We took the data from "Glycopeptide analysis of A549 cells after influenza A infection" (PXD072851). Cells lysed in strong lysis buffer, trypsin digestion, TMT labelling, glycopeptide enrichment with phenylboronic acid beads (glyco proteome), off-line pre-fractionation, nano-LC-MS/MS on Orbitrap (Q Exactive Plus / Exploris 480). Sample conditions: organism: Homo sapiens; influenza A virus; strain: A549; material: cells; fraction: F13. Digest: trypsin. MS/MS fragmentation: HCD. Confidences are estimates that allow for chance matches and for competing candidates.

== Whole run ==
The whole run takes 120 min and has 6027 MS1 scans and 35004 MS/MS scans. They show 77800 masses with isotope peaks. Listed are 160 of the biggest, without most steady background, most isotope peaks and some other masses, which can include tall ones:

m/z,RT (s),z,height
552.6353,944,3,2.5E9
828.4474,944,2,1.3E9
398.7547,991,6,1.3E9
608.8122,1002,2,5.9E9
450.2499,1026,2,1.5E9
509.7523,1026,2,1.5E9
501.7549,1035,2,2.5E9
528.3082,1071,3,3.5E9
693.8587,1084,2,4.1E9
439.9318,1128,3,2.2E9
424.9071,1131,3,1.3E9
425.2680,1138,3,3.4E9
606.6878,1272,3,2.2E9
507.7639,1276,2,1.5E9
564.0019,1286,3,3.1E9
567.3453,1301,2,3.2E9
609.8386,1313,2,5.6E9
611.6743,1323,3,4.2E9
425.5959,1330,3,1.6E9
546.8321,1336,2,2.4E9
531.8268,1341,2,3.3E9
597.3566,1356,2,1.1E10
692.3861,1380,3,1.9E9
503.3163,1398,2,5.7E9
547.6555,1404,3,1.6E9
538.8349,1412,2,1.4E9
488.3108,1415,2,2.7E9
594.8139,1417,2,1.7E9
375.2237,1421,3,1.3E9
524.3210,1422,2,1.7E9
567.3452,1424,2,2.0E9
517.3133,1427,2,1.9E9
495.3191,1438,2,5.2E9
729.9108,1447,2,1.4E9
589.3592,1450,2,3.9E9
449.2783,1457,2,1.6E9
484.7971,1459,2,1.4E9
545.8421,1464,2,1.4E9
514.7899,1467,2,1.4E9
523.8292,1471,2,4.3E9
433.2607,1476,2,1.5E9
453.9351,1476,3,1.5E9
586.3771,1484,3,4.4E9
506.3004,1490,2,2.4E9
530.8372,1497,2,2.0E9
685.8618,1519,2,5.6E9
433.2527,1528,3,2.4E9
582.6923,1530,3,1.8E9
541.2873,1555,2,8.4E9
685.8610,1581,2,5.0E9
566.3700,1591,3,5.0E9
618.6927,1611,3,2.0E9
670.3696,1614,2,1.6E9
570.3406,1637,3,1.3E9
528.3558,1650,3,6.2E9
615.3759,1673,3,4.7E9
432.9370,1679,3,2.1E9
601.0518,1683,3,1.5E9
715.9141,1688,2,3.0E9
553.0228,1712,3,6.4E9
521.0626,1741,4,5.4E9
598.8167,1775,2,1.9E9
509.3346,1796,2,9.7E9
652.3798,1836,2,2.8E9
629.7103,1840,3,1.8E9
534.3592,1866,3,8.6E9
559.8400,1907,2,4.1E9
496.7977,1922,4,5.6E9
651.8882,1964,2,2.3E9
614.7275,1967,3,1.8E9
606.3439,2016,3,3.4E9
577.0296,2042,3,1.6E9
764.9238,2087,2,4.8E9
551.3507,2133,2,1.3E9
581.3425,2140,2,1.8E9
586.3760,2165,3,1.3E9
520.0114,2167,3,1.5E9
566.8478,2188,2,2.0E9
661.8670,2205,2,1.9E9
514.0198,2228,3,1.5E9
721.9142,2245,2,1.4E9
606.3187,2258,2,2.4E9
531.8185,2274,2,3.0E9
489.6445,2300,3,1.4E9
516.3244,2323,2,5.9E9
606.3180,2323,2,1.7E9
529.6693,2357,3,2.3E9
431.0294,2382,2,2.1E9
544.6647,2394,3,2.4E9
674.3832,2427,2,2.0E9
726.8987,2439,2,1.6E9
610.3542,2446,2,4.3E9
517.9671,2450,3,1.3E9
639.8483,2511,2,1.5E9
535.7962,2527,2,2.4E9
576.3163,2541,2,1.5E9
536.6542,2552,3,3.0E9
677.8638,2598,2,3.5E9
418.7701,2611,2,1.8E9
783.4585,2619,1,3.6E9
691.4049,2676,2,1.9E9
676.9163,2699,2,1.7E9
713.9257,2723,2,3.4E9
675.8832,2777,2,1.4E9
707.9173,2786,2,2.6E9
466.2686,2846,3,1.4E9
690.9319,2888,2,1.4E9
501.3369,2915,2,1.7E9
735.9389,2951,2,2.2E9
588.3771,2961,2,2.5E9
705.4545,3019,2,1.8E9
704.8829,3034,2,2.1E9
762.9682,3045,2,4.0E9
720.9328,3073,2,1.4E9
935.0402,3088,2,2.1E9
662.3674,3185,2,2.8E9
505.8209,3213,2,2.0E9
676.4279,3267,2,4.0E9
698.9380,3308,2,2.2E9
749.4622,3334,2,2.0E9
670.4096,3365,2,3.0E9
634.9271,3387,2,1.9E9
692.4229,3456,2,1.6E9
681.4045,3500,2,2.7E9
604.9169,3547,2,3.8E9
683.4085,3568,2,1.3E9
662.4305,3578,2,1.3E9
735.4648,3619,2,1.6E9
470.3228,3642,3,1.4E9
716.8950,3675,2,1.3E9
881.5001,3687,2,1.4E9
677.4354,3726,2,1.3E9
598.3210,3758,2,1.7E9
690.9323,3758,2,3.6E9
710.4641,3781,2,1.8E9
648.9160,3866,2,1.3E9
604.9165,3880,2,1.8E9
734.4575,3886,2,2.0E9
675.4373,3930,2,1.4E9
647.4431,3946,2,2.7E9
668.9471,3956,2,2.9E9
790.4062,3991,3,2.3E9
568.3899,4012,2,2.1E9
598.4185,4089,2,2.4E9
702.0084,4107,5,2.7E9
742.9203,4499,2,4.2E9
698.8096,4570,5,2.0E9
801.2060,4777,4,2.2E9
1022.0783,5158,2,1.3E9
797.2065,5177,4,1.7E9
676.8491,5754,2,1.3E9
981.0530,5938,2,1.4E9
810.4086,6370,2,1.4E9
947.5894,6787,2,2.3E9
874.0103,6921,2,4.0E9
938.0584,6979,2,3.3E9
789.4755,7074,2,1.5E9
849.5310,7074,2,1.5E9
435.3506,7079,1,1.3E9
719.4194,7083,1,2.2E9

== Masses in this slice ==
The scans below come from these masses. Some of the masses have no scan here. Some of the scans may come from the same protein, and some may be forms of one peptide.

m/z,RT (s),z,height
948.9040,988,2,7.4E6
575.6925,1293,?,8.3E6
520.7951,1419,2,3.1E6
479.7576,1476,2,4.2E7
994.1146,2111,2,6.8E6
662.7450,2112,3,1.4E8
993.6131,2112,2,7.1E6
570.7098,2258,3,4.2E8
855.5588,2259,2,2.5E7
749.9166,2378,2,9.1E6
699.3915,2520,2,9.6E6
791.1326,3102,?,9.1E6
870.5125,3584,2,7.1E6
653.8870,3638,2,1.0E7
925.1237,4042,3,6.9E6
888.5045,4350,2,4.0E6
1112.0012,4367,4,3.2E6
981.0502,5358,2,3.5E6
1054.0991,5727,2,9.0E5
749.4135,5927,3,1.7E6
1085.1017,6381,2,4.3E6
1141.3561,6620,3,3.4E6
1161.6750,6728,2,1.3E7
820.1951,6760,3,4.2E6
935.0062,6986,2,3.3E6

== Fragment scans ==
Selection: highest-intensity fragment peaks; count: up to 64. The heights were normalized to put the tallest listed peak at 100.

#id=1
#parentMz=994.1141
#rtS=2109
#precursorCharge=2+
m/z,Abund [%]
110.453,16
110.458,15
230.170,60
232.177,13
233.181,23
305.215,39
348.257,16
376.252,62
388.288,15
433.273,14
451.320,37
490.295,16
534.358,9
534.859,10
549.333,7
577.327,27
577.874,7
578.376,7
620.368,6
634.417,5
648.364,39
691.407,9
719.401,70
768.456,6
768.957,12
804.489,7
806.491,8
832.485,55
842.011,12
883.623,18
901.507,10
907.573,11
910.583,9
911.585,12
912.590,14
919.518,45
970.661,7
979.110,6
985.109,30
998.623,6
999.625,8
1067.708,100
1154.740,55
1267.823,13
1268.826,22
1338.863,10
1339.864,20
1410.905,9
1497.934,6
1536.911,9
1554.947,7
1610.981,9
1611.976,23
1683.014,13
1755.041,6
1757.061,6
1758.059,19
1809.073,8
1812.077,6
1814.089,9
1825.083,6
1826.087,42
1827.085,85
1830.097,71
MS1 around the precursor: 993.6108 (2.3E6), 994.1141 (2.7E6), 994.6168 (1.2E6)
Hits: {"(+304.21)-AGGSAALSPSK(+304.21)K(+304.21) via the M+1 peak": "confident, 99%"}
Protein: Histone H1.10 (H1-10, Q92522)
Peaks accounted for:
305.215 cleaved tag
348.257 a(1)
376.252 b(1)
433.273 b(2)
451.320 y(1)
490.295 b(3)
549.333 a(4)
577.327 b(4)
620.368 a(5)
634.417 y(6)(2+)
648.364 b(5)
691.407 a(6)
719.401 b(6)
768.456 b(11)(2+)
768.957 b(11)(2+) iso1
804.489 a(7)
832.485 b(7)
883.623 y(2)
901.507 b(8)-H2O
919.518 b(8)
970.661 y(3)
985.109 precursor-NH3(2+)
1067.708 y(4)
1154.740 y(5)
1267.823 y(6)
1268.826 y(6) iso1
1338.863 y(7)
1339.864 y(7) iso1
1610.981 y(11)
1611.976 y(11) iso1

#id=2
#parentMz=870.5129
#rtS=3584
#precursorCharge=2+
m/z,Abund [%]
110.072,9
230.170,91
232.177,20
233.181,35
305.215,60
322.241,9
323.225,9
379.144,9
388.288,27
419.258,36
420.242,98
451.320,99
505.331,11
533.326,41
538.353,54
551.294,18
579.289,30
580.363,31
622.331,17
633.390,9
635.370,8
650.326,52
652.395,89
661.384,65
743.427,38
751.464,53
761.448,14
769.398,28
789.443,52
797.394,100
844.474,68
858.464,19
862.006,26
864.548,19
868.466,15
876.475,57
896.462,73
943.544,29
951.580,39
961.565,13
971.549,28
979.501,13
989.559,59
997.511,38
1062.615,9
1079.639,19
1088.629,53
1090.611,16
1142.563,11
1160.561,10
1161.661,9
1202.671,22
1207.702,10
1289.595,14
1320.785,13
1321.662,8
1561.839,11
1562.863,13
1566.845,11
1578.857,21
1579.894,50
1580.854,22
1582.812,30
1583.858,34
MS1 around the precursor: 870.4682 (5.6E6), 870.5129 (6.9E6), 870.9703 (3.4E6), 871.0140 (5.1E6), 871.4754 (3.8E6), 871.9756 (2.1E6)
Hits: {"(+304.21)-DLQQSLVNSK(+304.21)": "confident, 99%"}
Protein: A-kinase anchor protein 9 (AKAP9, Q99996)
Peaks accounted for:
305.215 cleaved tag
420.242 b(1)
451.320 y(1)
505.331 a(2)
533.326 b(2)
538.353 y(2)
633.390 a(3)
635.370 y(3)-NH3
652.395 y(3)
661.384 b(3)
751.464 y(4)
761.448 a(4)
789.443 b(4)
858.464 b(5)-H2O
862.006 precursor-NH3(2+)
864.548 y(5)
876.475 b(5)
951.580 y(6)
961.565 a(6)
971.549 b(6)-H2O
989.559 b(6)
1062.615 y(7)-NH3
1079.639 y(7)
1088.629 b(7)
1202.671 b(8)
1207.702 y(8)
1320.785 y(9)

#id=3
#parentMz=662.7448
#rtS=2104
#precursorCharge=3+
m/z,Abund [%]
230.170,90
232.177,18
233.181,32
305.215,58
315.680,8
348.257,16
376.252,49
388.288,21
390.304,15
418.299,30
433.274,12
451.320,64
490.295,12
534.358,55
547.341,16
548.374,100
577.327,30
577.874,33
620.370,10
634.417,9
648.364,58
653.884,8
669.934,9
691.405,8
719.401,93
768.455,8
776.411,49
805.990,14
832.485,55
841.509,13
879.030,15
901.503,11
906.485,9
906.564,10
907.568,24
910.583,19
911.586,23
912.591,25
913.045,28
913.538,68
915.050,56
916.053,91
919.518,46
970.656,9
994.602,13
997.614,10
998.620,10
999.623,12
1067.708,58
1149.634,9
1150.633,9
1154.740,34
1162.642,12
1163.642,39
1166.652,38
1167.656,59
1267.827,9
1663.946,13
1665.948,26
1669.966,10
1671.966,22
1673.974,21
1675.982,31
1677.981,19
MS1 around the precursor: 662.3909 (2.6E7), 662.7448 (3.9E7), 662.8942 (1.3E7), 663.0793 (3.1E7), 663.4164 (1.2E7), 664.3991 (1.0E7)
Hits: {"(+304.21)-AGGSAALSPSK(+304.21)K(+304.21)": "confident, 99%"}
Protein: Histone H1.10 (H1-10, Q92522)
Peaks accounted for:
305.215 cleaved tag
348.257 a(1)
376.252 b(1)
433.274 b(2)
451.320 y(1)
490.295 b(3)
534.358 y(4)(2+)
577.327 b(4)
577.874 y(5)(2+)
620.370 a(5)
634.417 y(6)(2+)
648.364 b(5)
669.934 y(7)(2+)
691.405 a(6)
719.401 b(6)
768.455 b(11)(2+)
805.990 y(11)(2+)
832.485 b(7)
901.503 b(8)-H2O
919.518 b(8)
970.656 y(3)
1067.708 y(4)
1154.740 y(5)
1267.827 y(6)

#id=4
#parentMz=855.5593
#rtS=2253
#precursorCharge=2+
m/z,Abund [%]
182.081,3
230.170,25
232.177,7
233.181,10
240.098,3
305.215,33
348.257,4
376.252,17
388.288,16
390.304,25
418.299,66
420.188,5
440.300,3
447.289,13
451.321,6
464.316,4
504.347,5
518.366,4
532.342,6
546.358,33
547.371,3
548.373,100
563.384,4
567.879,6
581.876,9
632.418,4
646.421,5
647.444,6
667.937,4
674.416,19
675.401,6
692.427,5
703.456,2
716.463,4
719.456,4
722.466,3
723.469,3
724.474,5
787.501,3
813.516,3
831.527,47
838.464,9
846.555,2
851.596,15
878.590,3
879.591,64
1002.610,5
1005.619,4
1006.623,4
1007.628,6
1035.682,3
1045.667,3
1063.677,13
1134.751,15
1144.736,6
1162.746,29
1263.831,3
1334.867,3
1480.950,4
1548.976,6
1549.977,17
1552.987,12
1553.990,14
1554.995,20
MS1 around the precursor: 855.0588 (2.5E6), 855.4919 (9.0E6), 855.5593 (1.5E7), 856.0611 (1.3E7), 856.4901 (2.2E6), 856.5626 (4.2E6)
Hits: {"(+304.21)-AAK(+304.21)PSVPK(+304.21)": "confident, 99%"}
Protein: Histone H1.10 (H1-10, Q92522)
Peaks accounted for:
305.215 cleaved tag
348.257 a(1)
376.252 b(1)
447.289 b(2)
451.321 y(1)
504.347 internal AK(+304.21)
532.342 b(5)(2+)
548.373 y(2)
581.876 b(6)(2+)
632.418 y(6)(2+)
647.444 y(3)
667.937 y(7)(2+)
716.463 y(4)-H2O
813.516 y(5)-H2O
831.527 y(5)
846.555 precursor-H2O(2+)
851.596 a(3)
879.591 b(3)
1035.682 a(5)
1045.667 b(5)-H2O
1063.677 b(5)
1134.751 a(6)
1144.736 b(6)-H2O
1162.746 b(6)
1263.831 y(6)
1334.867 y(7)

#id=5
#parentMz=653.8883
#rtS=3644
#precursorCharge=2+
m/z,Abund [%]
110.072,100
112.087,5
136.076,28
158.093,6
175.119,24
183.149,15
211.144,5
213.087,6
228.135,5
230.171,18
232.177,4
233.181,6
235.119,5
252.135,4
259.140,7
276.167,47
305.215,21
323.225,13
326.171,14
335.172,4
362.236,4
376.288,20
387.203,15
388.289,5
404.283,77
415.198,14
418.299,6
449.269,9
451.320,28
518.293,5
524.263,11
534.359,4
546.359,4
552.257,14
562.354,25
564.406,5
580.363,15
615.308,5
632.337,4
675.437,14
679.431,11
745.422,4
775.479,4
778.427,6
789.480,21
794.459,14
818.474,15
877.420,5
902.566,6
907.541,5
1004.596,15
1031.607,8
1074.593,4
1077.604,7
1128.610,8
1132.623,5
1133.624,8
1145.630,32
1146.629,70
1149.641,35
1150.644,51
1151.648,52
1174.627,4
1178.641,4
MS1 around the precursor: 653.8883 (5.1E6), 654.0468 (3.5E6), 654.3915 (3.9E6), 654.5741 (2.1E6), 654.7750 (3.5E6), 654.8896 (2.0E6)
Hits: {"(+304.21)-GSIINLETR": "confident, 99%"}
Protein: A-kinase anchor protein 9 (AKAP9, Q99996)
Peaks accounted for:
112.087 imm(R-NH3)
158.093 y(1)-NH3
175.119 y(1)
259.140 y(2)-NH3
276.167 y(2)
305.215 cleaved tag
362.236 b(1)
387.203 y(3)-H2O
449.269 b(2)
518.293 y(4)
534.359 a(3)
562.354 b(3)
615.308 y(5)-NH3
632.337 y(5)
675.437 b(4)
745.422 y(6)
789.480 b(5)
902.566 b(6)
1031.607 b(7)

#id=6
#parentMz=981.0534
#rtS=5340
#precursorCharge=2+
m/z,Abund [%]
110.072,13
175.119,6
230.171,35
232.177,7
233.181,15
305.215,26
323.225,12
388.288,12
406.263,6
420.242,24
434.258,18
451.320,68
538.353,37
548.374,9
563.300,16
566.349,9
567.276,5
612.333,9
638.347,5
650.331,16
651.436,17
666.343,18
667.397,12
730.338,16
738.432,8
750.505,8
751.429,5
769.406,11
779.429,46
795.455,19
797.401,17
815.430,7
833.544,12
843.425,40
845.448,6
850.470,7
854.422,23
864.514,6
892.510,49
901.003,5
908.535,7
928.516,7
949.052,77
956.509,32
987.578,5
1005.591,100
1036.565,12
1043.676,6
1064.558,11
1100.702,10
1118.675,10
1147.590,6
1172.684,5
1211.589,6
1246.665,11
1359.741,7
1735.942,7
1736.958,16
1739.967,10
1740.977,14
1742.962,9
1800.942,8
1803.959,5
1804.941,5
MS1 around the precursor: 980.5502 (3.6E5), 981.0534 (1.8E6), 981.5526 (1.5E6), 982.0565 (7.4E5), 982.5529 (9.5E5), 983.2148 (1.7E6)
Hits: {"(+304.21)-EESFGPIM(+15.99)VISK(+304.21)": "confident, 99%"}
Protein: Mitochondrial 10-formyltetrahydrofolate dehydrogenase (ALDH1L2, Q3SY69)
Peaks accounted for:
305.215 cleaved tag
406.263 a(1)
434.258 b(1)
451.320 y(1)
538.353 y(2)
563.300 b(2)
650.331 b(3)
651.436 y(3)
750.505 y(4)
769.406 a(4)
797.401 b(4)
833.544 y(5)-CH4SO
854.422 b(5)
949.052 precursor-CH4SO(2+)
1036.565 a(7)
1043.676 y(7)-CH4SO
1064.558 b(7)
1100.702 y(8)-CH4SO
1147.590 b(8)-CH4SO
1211.589 b(8)
1246.665 b(9)-CH4SO
1359.741 b(10)-CH4SO
Looks chimeric with: (+304.21)-DM(+15.99)YLIPLGATDK(+304.21) (2+), giving y(2) 566.349, b(2) 567.276, y(3) 667.397, b(3) 730.338, y(4) 738.432, y(5) 795.455, b(4) 843.425, y(6) 908.535, b(5) 956.509, y(7) 1005.591, y(8) 1118.675

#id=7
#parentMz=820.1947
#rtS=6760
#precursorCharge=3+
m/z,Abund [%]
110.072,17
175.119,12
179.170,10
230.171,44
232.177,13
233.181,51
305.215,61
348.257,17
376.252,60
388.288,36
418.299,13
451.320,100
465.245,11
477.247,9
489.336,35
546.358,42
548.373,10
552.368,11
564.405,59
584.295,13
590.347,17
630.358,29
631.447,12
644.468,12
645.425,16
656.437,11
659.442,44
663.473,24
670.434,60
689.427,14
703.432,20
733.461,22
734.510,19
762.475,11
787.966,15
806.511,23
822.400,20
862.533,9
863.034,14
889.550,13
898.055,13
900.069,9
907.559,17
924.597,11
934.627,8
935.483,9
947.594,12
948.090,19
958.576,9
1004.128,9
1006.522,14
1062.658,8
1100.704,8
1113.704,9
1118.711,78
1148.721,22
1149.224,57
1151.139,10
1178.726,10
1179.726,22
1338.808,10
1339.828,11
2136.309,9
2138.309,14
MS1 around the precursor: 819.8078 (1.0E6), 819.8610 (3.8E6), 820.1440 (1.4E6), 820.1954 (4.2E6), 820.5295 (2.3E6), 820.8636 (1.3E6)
Hits: {"(+304.21)-ALGIFTK(+304.21)PSLSAVLK(+304.21) via the M+1 peak": "confident, 99%"}
Protein: Sacsin (SACS, Q9NZJ4)
Peaks accounted for:
305.215 cleaved tag
348.257 a(1)
376.252 b(1)
451.320 y(1)
489.336 b(2)
546.358 b(3)
564.405 y(2)
631.447 a(4)
659.442 b(4)
663.473 y(3)
670.434 b(7)(2+)
734.510 y(4)
762.475 b(9)(2+)
806.511 b(5)
862.533 b(11)(2+)
863.034 b(11)(2+) iso1
889.550 b(6)-H2O
898.055 b(12)(2+)
900.069 y(11)(2+)
907.559 b(6)
934.627 y(6)
947.594 b(13)(2+)
948.090 y(12)-NH3(2+)
1004.128 b(14)(2+)
1100.704 y(8)-H2O
1118.711 y(8)

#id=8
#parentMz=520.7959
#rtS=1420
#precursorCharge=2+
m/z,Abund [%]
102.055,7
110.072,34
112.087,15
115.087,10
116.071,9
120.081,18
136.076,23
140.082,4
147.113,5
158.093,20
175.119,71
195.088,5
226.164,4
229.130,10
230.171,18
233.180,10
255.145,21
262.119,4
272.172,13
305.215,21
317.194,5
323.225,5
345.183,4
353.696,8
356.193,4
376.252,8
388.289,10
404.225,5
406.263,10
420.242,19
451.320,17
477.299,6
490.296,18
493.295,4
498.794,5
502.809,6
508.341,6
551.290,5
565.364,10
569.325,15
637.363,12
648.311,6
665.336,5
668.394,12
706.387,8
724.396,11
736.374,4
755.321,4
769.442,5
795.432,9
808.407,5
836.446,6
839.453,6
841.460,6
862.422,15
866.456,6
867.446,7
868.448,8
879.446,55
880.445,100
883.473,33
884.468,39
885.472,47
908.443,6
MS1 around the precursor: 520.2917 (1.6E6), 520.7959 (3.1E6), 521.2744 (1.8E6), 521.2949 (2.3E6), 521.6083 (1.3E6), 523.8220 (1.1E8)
Hits: {"(+304.21)-ANFSAAR": "confident, 99%"}
Protein: Sacsin (SACS, Q9NZJ4)
Peaks accounted for:
112.087 imm(R-NH3)
120.081 imm(F)
158.093 y(1)-NH3
175.119 y(1)
229.130 y(2)-NH3
305.215 cleaved tag
317.194 y(3)
376.252 b(1)
404.225 y(4)
490.296 b(2)
551.290 y(5)
637.363 b(3)
648.311 y(6)-NH3
665.336 y(6)
706.387 b(4)-H2O
724.396 b(4)
795.432 b(5)

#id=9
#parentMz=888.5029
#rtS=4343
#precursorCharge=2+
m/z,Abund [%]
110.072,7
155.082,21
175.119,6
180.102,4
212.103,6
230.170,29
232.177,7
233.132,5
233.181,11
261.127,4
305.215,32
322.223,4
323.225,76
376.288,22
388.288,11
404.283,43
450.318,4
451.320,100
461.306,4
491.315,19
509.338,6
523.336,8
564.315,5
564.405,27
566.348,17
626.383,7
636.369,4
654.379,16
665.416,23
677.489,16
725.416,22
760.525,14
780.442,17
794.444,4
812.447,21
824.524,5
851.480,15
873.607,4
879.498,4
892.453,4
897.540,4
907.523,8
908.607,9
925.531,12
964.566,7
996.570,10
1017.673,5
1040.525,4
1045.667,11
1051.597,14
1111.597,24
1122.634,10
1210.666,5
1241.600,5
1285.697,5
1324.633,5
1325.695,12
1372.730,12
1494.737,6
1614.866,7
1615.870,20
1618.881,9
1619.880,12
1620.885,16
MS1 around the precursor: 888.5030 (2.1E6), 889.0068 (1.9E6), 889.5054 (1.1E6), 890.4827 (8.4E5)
Hits: {"(+304.21)-VSYASLADVDK(+304.21)": "confident, 99%"}
Protein: Mitochondrial 10-formyltetrahydrofolate dehydrogenase (ALDH1L2, Q3SY69)
Peaks accounted for:
305.215 cleaved tag
376.288 a(1)
404.283 b(1)
451.320 y(1)
491.315 b(2)
566.348 y(2)
626.383 a(3)
636.369 b(3)-H2O
654.379 b(3)
665.416 y(3)
725.416 b(4)
780.442 y(4)
794.444 b(5)-H2O
812.447 b(5)
851.480 y(5)
879.498 precursor-H2O(2+)
897.540 a(6)
907.523 b(6)-H2O
925.531 b(6)
964.566 y(6)
996.570 b(7)
1051.597 y(7)
1111.597 b(8)
1122.634 y(8)
1210.666 b(9)
1285.697 y(9)
1325.695 b(10)
1372.730 y(10)

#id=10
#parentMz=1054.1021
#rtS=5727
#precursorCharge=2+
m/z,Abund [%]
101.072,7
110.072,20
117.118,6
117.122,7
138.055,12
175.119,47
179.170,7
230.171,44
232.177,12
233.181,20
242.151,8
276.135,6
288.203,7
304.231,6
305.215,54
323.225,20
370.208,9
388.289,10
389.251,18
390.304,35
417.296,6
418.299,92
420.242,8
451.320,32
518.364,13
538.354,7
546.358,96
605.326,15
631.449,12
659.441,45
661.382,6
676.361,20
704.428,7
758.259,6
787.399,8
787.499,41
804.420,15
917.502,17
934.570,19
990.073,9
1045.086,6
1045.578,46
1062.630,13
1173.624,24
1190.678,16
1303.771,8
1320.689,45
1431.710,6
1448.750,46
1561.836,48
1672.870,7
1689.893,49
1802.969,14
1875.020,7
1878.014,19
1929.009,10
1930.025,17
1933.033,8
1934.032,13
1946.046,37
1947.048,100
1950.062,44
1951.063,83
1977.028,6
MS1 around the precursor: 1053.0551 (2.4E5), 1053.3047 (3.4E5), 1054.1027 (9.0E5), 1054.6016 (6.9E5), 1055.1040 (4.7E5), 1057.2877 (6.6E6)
Hits: {"(+304.21)-LQIQFQQLQASETLR": "confident, 99%"}
Protein: A-kinase anchor protein 9 (AKAP9, Q99996)
Peaks accounted for:
101.072 imm(Q)
175.119 y(1)
242.151 internal QI
276.135 internal QF
288.203 y(2)
305.215 cleaved tag
370.208 internal QIQ
389.251 y(3)
390.304 a(1)
418.299 b(1)
518.364 a(2)
546.358 b(2)
605.326 y(5)
631.449 a(3)
659.441 b(3)
676.361 y(6)
787.399 y(7)-NH3
787.499 b(4)
804.420 y(7)
917.502 y(8)
934.570 b(5)
1045.086 precursor-H2O(2+)
1062.630 b(6)
1173.624 y(10)
1190.678 b(7)
1303.771 b(8)
1320.689 y(11)
1448.750 y(12)
1561.836 y(13)
1672.870 y(14)-NH3
1689.893 y(14)
1802.969 b(13)-NH3

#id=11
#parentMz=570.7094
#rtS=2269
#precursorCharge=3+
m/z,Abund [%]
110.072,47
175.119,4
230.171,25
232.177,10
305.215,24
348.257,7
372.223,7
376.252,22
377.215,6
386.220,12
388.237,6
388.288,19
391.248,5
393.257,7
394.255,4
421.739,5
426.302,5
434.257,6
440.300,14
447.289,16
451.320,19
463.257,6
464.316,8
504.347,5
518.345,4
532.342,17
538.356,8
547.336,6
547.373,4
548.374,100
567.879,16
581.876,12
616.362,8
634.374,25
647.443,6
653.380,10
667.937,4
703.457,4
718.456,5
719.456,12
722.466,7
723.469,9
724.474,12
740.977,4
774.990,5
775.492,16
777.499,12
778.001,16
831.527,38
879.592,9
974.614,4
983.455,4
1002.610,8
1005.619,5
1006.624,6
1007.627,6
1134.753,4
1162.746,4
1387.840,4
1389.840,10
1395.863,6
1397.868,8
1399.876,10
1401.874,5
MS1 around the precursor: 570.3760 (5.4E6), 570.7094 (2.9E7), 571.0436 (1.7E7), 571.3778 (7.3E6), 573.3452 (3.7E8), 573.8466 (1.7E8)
The same neutral mass as scan 4, at another charge and at about the same time. Recurring here: scan 4's b(5)(2+), b(6), b(6)(2+), y(1), y(2), y(3), y(5) and y(7)(2+).
Hits: {"(+304.21)-AAK(+304.21)PSVPK(+304.21)": "confident, 99%"}
Protein: Histone H1.10 (H1-10, Q92522)
Peaks accounted for:
305.215 cleaved tag
348.257 a(1)
376.252 b(1)
440.300 b(3)(2+)
447.289 b(2)
451.320 y(1)
532.342 b(5)(2+)
548.374 y(2)
581.876 b(6)(2+)
647.443 y(3)
667.937 y(7)(2+)
831.527 y(5)
879.592 b(3)
1134.753 a(6)
1162.746 b(6)

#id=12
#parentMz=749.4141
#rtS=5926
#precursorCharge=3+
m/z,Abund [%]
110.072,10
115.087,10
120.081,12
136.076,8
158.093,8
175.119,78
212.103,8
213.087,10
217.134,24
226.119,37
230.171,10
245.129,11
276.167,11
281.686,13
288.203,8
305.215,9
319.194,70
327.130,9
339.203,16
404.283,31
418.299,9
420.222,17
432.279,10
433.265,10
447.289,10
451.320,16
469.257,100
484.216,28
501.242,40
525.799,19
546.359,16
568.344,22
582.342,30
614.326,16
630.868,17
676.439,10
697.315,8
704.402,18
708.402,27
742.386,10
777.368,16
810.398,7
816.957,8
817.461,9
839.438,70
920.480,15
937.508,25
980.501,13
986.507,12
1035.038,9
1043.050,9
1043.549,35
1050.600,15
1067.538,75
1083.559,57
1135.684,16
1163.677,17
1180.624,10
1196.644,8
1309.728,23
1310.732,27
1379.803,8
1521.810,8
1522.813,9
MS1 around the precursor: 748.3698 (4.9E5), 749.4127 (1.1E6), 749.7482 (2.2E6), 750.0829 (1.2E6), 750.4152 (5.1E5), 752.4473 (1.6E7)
Hits: {"(+304.21)-TRYPDLLPFPQIPNDR": "confident, 99%"}
Protein: Sacsin (SACS, Q9NZJ4)
Peaks accounted for:
120.081 imm(F)
136.076 imm(Y)
158.093 y(1)-NH3
175.119 y(1)
212.103 internal PN
213.087 internal PD
217.134 internal PF-CO
226.119 internal PQ
245.129 internal PF
281.686 b(2)(2+)
305.215 cleaved tag
327.130 internal PND
339.203 internal PQI
420.222 y(7)(2+)
469.257 b(5)(2+)
484.216 y(4)-NH3
501.242 y(4)
525.799 b(6)(2+)
582.342 b(7)(2+)
614.326 y(5)
630.868 b(8)(2+)
704.402 b(9)(2+)
708.402 b(3)-NH3
742.386 y(6)
816.957 b(11)(2+)
817.461 b(11)(2+) iso1
839.438 y(7)
920.480 b(5)-NH3
937.508 b(5)
986.507 y(8)
1050.600 b(6)
1083.559 y(9)
1135.684 a(7)
1163.677 b(7)
1196.644 y(10)
1309.728 y(11)
1310.732 y(11) iso1
1521.810 y(13)
1522.813 y(13) iso1

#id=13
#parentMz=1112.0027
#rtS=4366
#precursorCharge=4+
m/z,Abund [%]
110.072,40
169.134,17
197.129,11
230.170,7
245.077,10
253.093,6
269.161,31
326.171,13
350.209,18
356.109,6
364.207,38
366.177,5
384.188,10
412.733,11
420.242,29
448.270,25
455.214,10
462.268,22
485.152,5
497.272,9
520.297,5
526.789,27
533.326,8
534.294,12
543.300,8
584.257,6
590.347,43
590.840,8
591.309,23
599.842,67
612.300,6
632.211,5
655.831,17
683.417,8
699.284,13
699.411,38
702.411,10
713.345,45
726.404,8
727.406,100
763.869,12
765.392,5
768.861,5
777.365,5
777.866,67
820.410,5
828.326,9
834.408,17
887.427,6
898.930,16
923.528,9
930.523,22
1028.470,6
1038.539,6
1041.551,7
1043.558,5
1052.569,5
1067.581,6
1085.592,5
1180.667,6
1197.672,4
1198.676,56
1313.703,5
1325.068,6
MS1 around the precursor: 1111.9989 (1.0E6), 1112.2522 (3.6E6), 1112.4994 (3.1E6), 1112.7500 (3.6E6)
Hits: {"(+304.21)-DLGHPVEEEDELESGDQEDEDDESEDPGK(+304.21)DLDHI": "confident, 99%"}
Protein: General vesicular transport factor p115 (USO1, O60763)
Peaks accounted for:
110.072 imm(H)
169.134 internal PV-CO
197.129 internal PV
245.077 internal ED
253.093 internal DH
269.161 y(2)
326.171 internal PVE
364.207 b(4)(2+)
366.177 y(3)-H2O
384.188 y(3)
412.733 b(5)(2+)
420.242 b(1)
455.214 internal PVEE
462.268 b(6)(2+)
497.272 y(4)
526.789 b(7)(2+)
533.326 b(2)
584.257 internal PVEEE
590.347 b(3)
590.840 y(8)-H2O(2+)
591.309 b(8)(2+)
599.842 y(8)(2+)
612.300 y(5)
655.831 b(9)(2+)
699.284 internal PVEEED
699.411 a(4)
702.411 internal DPGK(+304.21)
713.345 b(10)(2+)
727.406 b(4)
765.392 y(11)(2+)
768.861 b(11)-H2O(2+)
777.866 b(11)(2+)
834.408 b(12)(2+)
887.427 y(13)(2+)
898.930 b(13)(2+)
923.528 b(6)
930.523 internal PGK(+304.21)DLD
1028.470 b(16)(2+)
1052.569 b(7)
1180.667 y(8)-H2O
1198.676 y(8)
1313.703 y(9)
1325.068 y(21)(2+)

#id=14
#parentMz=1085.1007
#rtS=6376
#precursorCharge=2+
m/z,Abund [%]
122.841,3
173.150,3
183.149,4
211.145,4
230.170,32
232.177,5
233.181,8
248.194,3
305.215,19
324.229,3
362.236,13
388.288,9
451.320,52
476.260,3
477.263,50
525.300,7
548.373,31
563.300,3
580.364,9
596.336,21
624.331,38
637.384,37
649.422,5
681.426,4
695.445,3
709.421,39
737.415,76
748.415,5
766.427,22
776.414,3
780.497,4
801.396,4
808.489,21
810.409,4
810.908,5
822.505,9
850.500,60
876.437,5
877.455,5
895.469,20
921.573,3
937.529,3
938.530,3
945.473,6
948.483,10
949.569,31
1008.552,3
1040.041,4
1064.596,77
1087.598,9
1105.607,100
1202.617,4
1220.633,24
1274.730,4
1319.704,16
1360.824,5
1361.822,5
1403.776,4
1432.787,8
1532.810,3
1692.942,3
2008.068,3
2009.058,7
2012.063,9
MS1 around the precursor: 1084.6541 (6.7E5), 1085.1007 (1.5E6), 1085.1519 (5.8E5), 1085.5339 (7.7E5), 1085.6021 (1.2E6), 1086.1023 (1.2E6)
Hits: {"(+304.21)-GDFLIVDPIEEGEK(+304.21)": "confident, 99%"}
Protein: Probable RNA-binding protein EIF1AD (EIF1AD, Q8N9N8)
Peaks accounted for:
183.149 internal PI-CO
211.145 internal PI
305.215 cleaved tag
362.236 b(1)
451.320 y(1)
477.263 b(2)
580.364 y(2)
596.336 a(3)
624.331 b(3)
637.384 y(3)
709.421 a(4)
737.415 b(4)
748.415 y(4)-H2O
766.427 y(4)
822.505 a(5)
850.500 b(5)
877.455 y(5)-H2O
895.469 y(5)
921.573 a(6)
949.569 b(6)
1008.552 y(6)
1064.596 b(7)
1087.598 y(7)-H2O
1105.607 y(7)
1202.617 y(8)-H2O
1220.633 y(8)
1274.730 b(9)
1319.704 y(9)
1403.776 b(10)
1432.787 y(10)
1532.810 b(11)
1692.942 y(12)

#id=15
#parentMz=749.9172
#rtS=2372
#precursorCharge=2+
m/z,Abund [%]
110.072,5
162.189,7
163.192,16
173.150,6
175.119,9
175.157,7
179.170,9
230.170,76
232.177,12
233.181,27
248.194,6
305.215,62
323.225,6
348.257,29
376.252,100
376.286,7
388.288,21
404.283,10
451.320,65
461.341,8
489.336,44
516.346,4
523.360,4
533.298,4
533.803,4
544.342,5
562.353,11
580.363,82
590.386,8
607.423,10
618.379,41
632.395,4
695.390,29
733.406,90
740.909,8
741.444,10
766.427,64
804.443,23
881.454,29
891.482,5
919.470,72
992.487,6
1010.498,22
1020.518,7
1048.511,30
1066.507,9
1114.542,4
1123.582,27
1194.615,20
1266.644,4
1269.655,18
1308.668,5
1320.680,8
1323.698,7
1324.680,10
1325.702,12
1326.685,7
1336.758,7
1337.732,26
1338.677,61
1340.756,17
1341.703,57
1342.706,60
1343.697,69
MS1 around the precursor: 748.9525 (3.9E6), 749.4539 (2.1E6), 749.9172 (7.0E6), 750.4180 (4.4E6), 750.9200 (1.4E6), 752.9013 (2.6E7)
Hits: {"(+304.21)-ALEDADEK(+304.21)": "confident, 99%"}
Protein: Inhibitor of growth protein 3 (ING3, Q9NXR8)
Peaks accounted for:
305.215 cleaved tag
348.257 a(1)
376.252 b(1)
451.320 y(1)
461.341 a(2)
489.336 b(2)
562.353 y(2)-H2O
580.363 y(2)
590.386 a(3)
618.379 b(3)
695.390 y(3)
733.406 b(4)
740.909 precursor-H2O(2+)
766.427 y(4)
804.443 b(5)
881.454 y(5)
919.470 b(6)
992.487 y(6)-H2O
1010.498 y(6)
1020.518 a(7)
1048.511 b(7)
1123.582 y(7)

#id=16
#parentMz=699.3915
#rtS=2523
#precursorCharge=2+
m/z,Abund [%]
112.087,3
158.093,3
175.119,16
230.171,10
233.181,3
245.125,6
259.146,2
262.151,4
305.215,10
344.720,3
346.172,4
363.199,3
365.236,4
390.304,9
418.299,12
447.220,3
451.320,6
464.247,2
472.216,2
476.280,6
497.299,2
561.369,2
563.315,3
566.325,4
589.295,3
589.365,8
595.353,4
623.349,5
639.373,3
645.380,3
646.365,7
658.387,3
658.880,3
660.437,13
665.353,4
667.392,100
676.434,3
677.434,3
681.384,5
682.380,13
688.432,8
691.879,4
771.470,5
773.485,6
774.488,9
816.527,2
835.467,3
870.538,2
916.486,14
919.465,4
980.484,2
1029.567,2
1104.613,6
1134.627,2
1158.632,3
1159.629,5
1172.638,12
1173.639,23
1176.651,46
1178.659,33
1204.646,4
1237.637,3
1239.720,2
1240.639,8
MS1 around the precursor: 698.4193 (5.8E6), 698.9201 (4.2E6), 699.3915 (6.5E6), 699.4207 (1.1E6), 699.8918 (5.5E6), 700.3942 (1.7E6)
Hits: {"(+304.21)-IGNVM(+15.99)VTTSR": "confident, 99%"}
Protein: Late secretory pathway protein AVL9 homolog (AVL9, Q8NBF6)
Peaks accounted for:
112.087 imm(R-NH3)
158.093 y(1)-NH3
175.119 y(1)
245.125 y(2)-NH3
262.151 y(2)
305.215 cleaved tag
346.172 y(3)-NH3
363.199 y(3)
390.304 a(1)
418.299 b(1)
447.220 y(4)-NH3
464.247 y(4)
561.369 a(3)
563.315 y(5)
589.365 b(3)
660.437 a(4)
667.392 precursor-CH4SO(2+)
688.432 b(4)
771.470 b(5)-CH4SO
835.467 b(5)
870.538 b(6)-CH4SO
916.486 y(9)-CH4SO
980.484 y(9)

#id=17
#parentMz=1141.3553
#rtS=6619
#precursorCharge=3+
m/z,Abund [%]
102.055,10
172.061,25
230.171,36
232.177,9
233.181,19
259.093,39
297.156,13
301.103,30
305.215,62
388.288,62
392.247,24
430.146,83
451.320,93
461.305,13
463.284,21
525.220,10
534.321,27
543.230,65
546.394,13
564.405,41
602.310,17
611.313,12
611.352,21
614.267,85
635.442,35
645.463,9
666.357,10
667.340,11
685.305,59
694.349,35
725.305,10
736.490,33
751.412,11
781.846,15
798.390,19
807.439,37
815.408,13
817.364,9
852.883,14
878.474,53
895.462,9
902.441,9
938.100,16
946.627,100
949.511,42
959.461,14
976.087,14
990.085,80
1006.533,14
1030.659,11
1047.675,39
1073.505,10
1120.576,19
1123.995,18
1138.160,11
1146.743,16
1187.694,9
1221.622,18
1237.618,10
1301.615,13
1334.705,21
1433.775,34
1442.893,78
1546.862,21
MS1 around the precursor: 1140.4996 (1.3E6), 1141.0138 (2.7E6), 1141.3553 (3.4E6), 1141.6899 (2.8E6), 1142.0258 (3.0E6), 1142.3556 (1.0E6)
Hits: {"(+304.21)-SAAC(+57.02)LAAGNTLVLK(+304.21)PAQVTPLTALK(+304.21) via the M+1 peak": "confident, 99%"}
Protein: Mitochondrial 10-formyltetrahydrofolate dehydrogenase (ALDH1L2, Q3SY69)
Peaks accounted for:
297.156 internal PAQ
305.215 cleaved tag
392.247 b(1)
451.320 y(1)
463.284 b(2)
534.321 b(3)
546.394 y(2)-H2O
564.405 y(2)
635.442 y(3)
645.463 internal VLK(+304.21)
666.357 a(4)
694.349 b(4)
736.490 y(4)
807.439 b(5)
878.474 b(6)
938.100 y(12)(2+)
946.627 y(6)
949.511 b(7)
990.085 b(14)(2+)
1006.533 b(8)
1047.675 y(7)
1120.576 b(9)
1138.160 b(17)(2+)
1146.743 y(8)
1187.694 b(18)(2+)
1221.622 b(10)
1334.705 b(11)
1433.775 b(12)
1442.893 y(11)
1546.862 b(13)

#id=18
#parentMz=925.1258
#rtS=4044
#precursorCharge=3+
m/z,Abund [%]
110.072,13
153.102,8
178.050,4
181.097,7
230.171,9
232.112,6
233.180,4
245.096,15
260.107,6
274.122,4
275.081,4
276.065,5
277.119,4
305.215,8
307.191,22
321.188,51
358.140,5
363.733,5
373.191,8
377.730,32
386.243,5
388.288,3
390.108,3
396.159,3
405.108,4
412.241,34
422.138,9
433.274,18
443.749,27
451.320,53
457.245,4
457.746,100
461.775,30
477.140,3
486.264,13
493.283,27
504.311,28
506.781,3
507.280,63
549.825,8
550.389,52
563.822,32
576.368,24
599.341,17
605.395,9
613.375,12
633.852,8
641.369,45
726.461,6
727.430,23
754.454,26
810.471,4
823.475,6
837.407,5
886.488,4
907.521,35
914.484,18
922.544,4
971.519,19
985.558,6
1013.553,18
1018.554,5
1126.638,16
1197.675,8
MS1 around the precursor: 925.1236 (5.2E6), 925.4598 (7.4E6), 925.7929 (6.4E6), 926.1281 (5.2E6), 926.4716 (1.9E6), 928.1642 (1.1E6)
Hits: {"(+304.21)-QAHAVC(+57.02)QQEQHYFNEM(+15.99)K(+304.21) via the M+1 peak": "unlikely, 35%"}
Protein: A-kinase anchor protein 9 (AKAP9, Q99996), if the peptide is right
Peaks accounted for:
110.072 imm(H)
305.215 cleaved tag
321.188 b(3)(2+)
433.274 b(1)
451.320 y(1)
504.311 b(2)
613.375 a(3)
641.369 b(3)
837.407 y(10)(2+)

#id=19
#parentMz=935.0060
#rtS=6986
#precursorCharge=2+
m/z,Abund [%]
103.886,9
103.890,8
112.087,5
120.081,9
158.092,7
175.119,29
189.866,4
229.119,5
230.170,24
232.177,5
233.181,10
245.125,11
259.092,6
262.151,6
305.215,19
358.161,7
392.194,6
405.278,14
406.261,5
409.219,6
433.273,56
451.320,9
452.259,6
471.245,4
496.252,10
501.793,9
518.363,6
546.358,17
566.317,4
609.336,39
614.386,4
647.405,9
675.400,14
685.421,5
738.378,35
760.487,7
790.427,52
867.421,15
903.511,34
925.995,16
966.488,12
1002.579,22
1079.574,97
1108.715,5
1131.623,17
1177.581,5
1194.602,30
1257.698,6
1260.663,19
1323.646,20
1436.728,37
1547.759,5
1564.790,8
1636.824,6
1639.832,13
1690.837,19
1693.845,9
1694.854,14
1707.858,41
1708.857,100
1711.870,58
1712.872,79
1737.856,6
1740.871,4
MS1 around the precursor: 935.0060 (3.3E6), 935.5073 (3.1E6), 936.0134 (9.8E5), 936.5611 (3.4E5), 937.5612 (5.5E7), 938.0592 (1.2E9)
Hits: {"(+304.21)-QLEDLVEELSFSR": "confident, 99%"}
Protein: A-kinase anchor protein 9 (AKAP9, Q99996)
Peaks accounted for:
112.087 imm(R-NH3)
120.081 imm(F)
158.092 y(1)-NH3
175.119 y(1)
229.119 internal DL
245.125 y(2)-NH3
259.092 internal EE
262.151 y(2)
305.215 cleaved tag
358.161 internal LED
392.194 y(3)-NH3
405.278 a(1)
409.219 y(3)
433.273 b(1)
471.245 internal LEDL
496.252 y(4)
518.363 a(2)
546.358 b(2)
609.336 y(5)
647.405 a(3)
675.400 b(3)
738.378 y(6)
790.427 b(4)
867.421 y(7)
903.511 b(5)
925.995 precursor-H2O(2+)
966.488 y(8)
1002.579 b(6)
1079.574 y(9)
1131.623 b(7)
1177.581 y(10)-NH3
1194.602 y(10)
1260.663 b(8)
1323.646 y(11)
1436.728 y(12)

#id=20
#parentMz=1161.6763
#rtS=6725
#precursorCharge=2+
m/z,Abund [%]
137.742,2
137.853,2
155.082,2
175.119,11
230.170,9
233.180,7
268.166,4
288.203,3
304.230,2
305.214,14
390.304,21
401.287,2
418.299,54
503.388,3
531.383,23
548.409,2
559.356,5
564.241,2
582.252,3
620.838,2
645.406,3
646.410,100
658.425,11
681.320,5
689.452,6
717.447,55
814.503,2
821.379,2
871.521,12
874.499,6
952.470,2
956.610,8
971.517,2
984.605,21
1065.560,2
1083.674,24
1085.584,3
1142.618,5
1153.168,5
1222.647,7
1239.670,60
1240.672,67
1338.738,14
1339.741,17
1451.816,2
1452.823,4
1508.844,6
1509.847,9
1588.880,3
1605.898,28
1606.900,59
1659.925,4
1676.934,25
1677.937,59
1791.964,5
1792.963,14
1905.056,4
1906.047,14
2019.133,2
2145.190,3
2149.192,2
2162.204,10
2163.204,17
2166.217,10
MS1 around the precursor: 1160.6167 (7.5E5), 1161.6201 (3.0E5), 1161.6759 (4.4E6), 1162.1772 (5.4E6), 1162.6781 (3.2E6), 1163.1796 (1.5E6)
Hits: {"(+304.21)-LLDAPGIVPGPNSEVGTILR": "confident, 99%"}
Protein: Guanine nucleotide-binding protein-like 3-like protein (GNL3L, Q9NVN8)
Peaks accounted for:
155.082 internal PG
175.119 y(1)
268.166 internal PGI
288.203 y(2)
305.214 cleaved tag
390.304 a(1)
401.287 y(3)
418.299 b(1)
503.388 a(2)
531.383 b(2)
559.356 y(5)
582.252 internal PGPNSE
646.410 b(3)
658.425 y(6)
689.452 a(4)
717.447 b(4)
814.503 b(5)
871.521 b(6)
874.499 y(8)
956.610 a(7)
971.517 y(9)-NH3
984.605 b(7)
1083.674 b(8)
1142.618 y(11)
1153.168 precursor-NH3(2+)
1222.647 y(12)-NH3
1239.670 y(12)
1240.672 y(12) iso1
1338.738 y(13)
1339.741 y(13) iso1
1451.816 y(14)
1452.823 y(14) iso1
1508.844 y(15)
1509.847 y(15) iso1
1588.880 y(16)-NH3
1605.898 y(16)
1676.934 y(17)
1791.964 y(18)
1905.056 y(19)

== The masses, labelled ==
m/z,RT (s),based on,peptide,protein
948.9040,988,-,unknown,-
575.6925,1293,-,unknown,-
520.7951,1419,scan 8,(+304.21)-ANFSAAR,SACS
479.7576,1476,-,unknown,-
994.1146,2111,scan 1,(+304.21)-AGGSAALSPSK(+304.21)K(+304.21) via the M+1 peak,H1-10
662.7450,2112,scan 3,(+304.21)-AGGSAALSPSK(+304.21)K(+304.21),H1-10
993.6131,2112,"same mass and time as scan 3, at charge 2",(+304.21)-AGGSAALSPSK(+304.21)K(+304.21),H1-10
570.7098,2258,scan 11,(+304.21)-AAK(+304.21)PSVPK(+304.21),H1-10
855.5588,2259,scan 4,(+304.21)-AAK(+304.21)PSVPK(+304.21),H1-10
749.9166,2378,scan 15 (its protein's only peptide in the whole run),(+304.21)-ALEDADEK(+304.21),ING3 (rests on one peptide)
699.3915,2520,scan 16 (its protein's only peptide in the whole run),(+304.21)-IGNVM(+15.99)VTTSR,AVL9 (rests on one peptide)
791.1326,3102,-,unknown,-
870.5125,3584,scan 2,(+304.21)-DLQQSLVNSK(+304.21),AKAP9
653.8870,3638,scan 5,(+304.21)-GSIINLETR,AKAP9
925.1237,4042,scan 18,(+304.21)-QAHAVC(+57.02)QQEQHYFNEM(+15.99)K(+304.21) via the M+1 peak (only a guess),"AKAP9, if the peptide is right"
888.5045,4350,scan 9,(+304.21)-VSYASLADVDK(+304.21),ALDH1L2
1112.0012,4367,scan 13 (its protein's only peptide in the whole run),(+304.21)-DLGHPVEEEDELESGDQEDEDDESEDPGK(+304.21)DLDHI,USO1 (rests on one peptide)
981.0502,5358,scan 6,(+304.21)-EESFGPIM(+15.99)VISK(+304.21),ALDH1L2
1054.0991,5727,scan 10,(+304.21)-LQIQFQQLQASETLR,AKAP9
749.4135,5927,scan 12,(+304.21)-TRYPDLLPFPQIPNDR,SACS
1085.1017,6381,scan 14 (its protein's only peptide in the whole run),(+304.21)-GDFLIVDPIEEGEK(+304.21),EIF1AD (rests on one peptide)
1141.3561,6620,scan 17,(+304.21)-SAAC(+57.02)LAAGNTLVLK(+304.21)PAQVTPLTALK(+304.21) via the M+1 peak,ALDH1L2
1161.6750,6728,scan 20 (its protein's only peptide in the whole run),(+304.21)-LLDAPGIVPGPNSEVGTILR,GNL3L (rests on one peptide)
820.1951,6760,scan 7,(+304.21)-ALGIFTK(+304.21)PSLSAVLK(+304.21) via the M+1 peak,SACS
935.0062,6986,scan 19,(+304.21)-QLEDLVEELSFSR,AKAP9

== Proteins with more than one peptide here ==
- Scans 1, 3, 4 and 11: 2 peptides of Histone H1.10 (H1-10, Q92522). These scans cover residues 24-35 and 200-207 of its 213 residues.
- Scans 2, 5, 10 and 19: 4 peptides of A-kinase anchor protein 9 (AKAP9, Q99996). These scans cover residues 238-252, 529-541, 704-713 and 2492-2500 of its 3907 residues. Scan 18 may belong here too.
- Scans 6, 9 and 17: 3 peptides of Mitochondrial 10-formyltetrahydrofolate dehydrogenase (ALDH1L2, Q3SY69). These scans cover residues 474-484, 605-629 and 824-835 of its 923 residues.
- Scans 7, 8 and 12: 3 peptides of Sacsin (SACS, Q9NZJ4). These scans cover residues 1212-1226, 4456-4462 and 4536-4551 of its 4579 residues.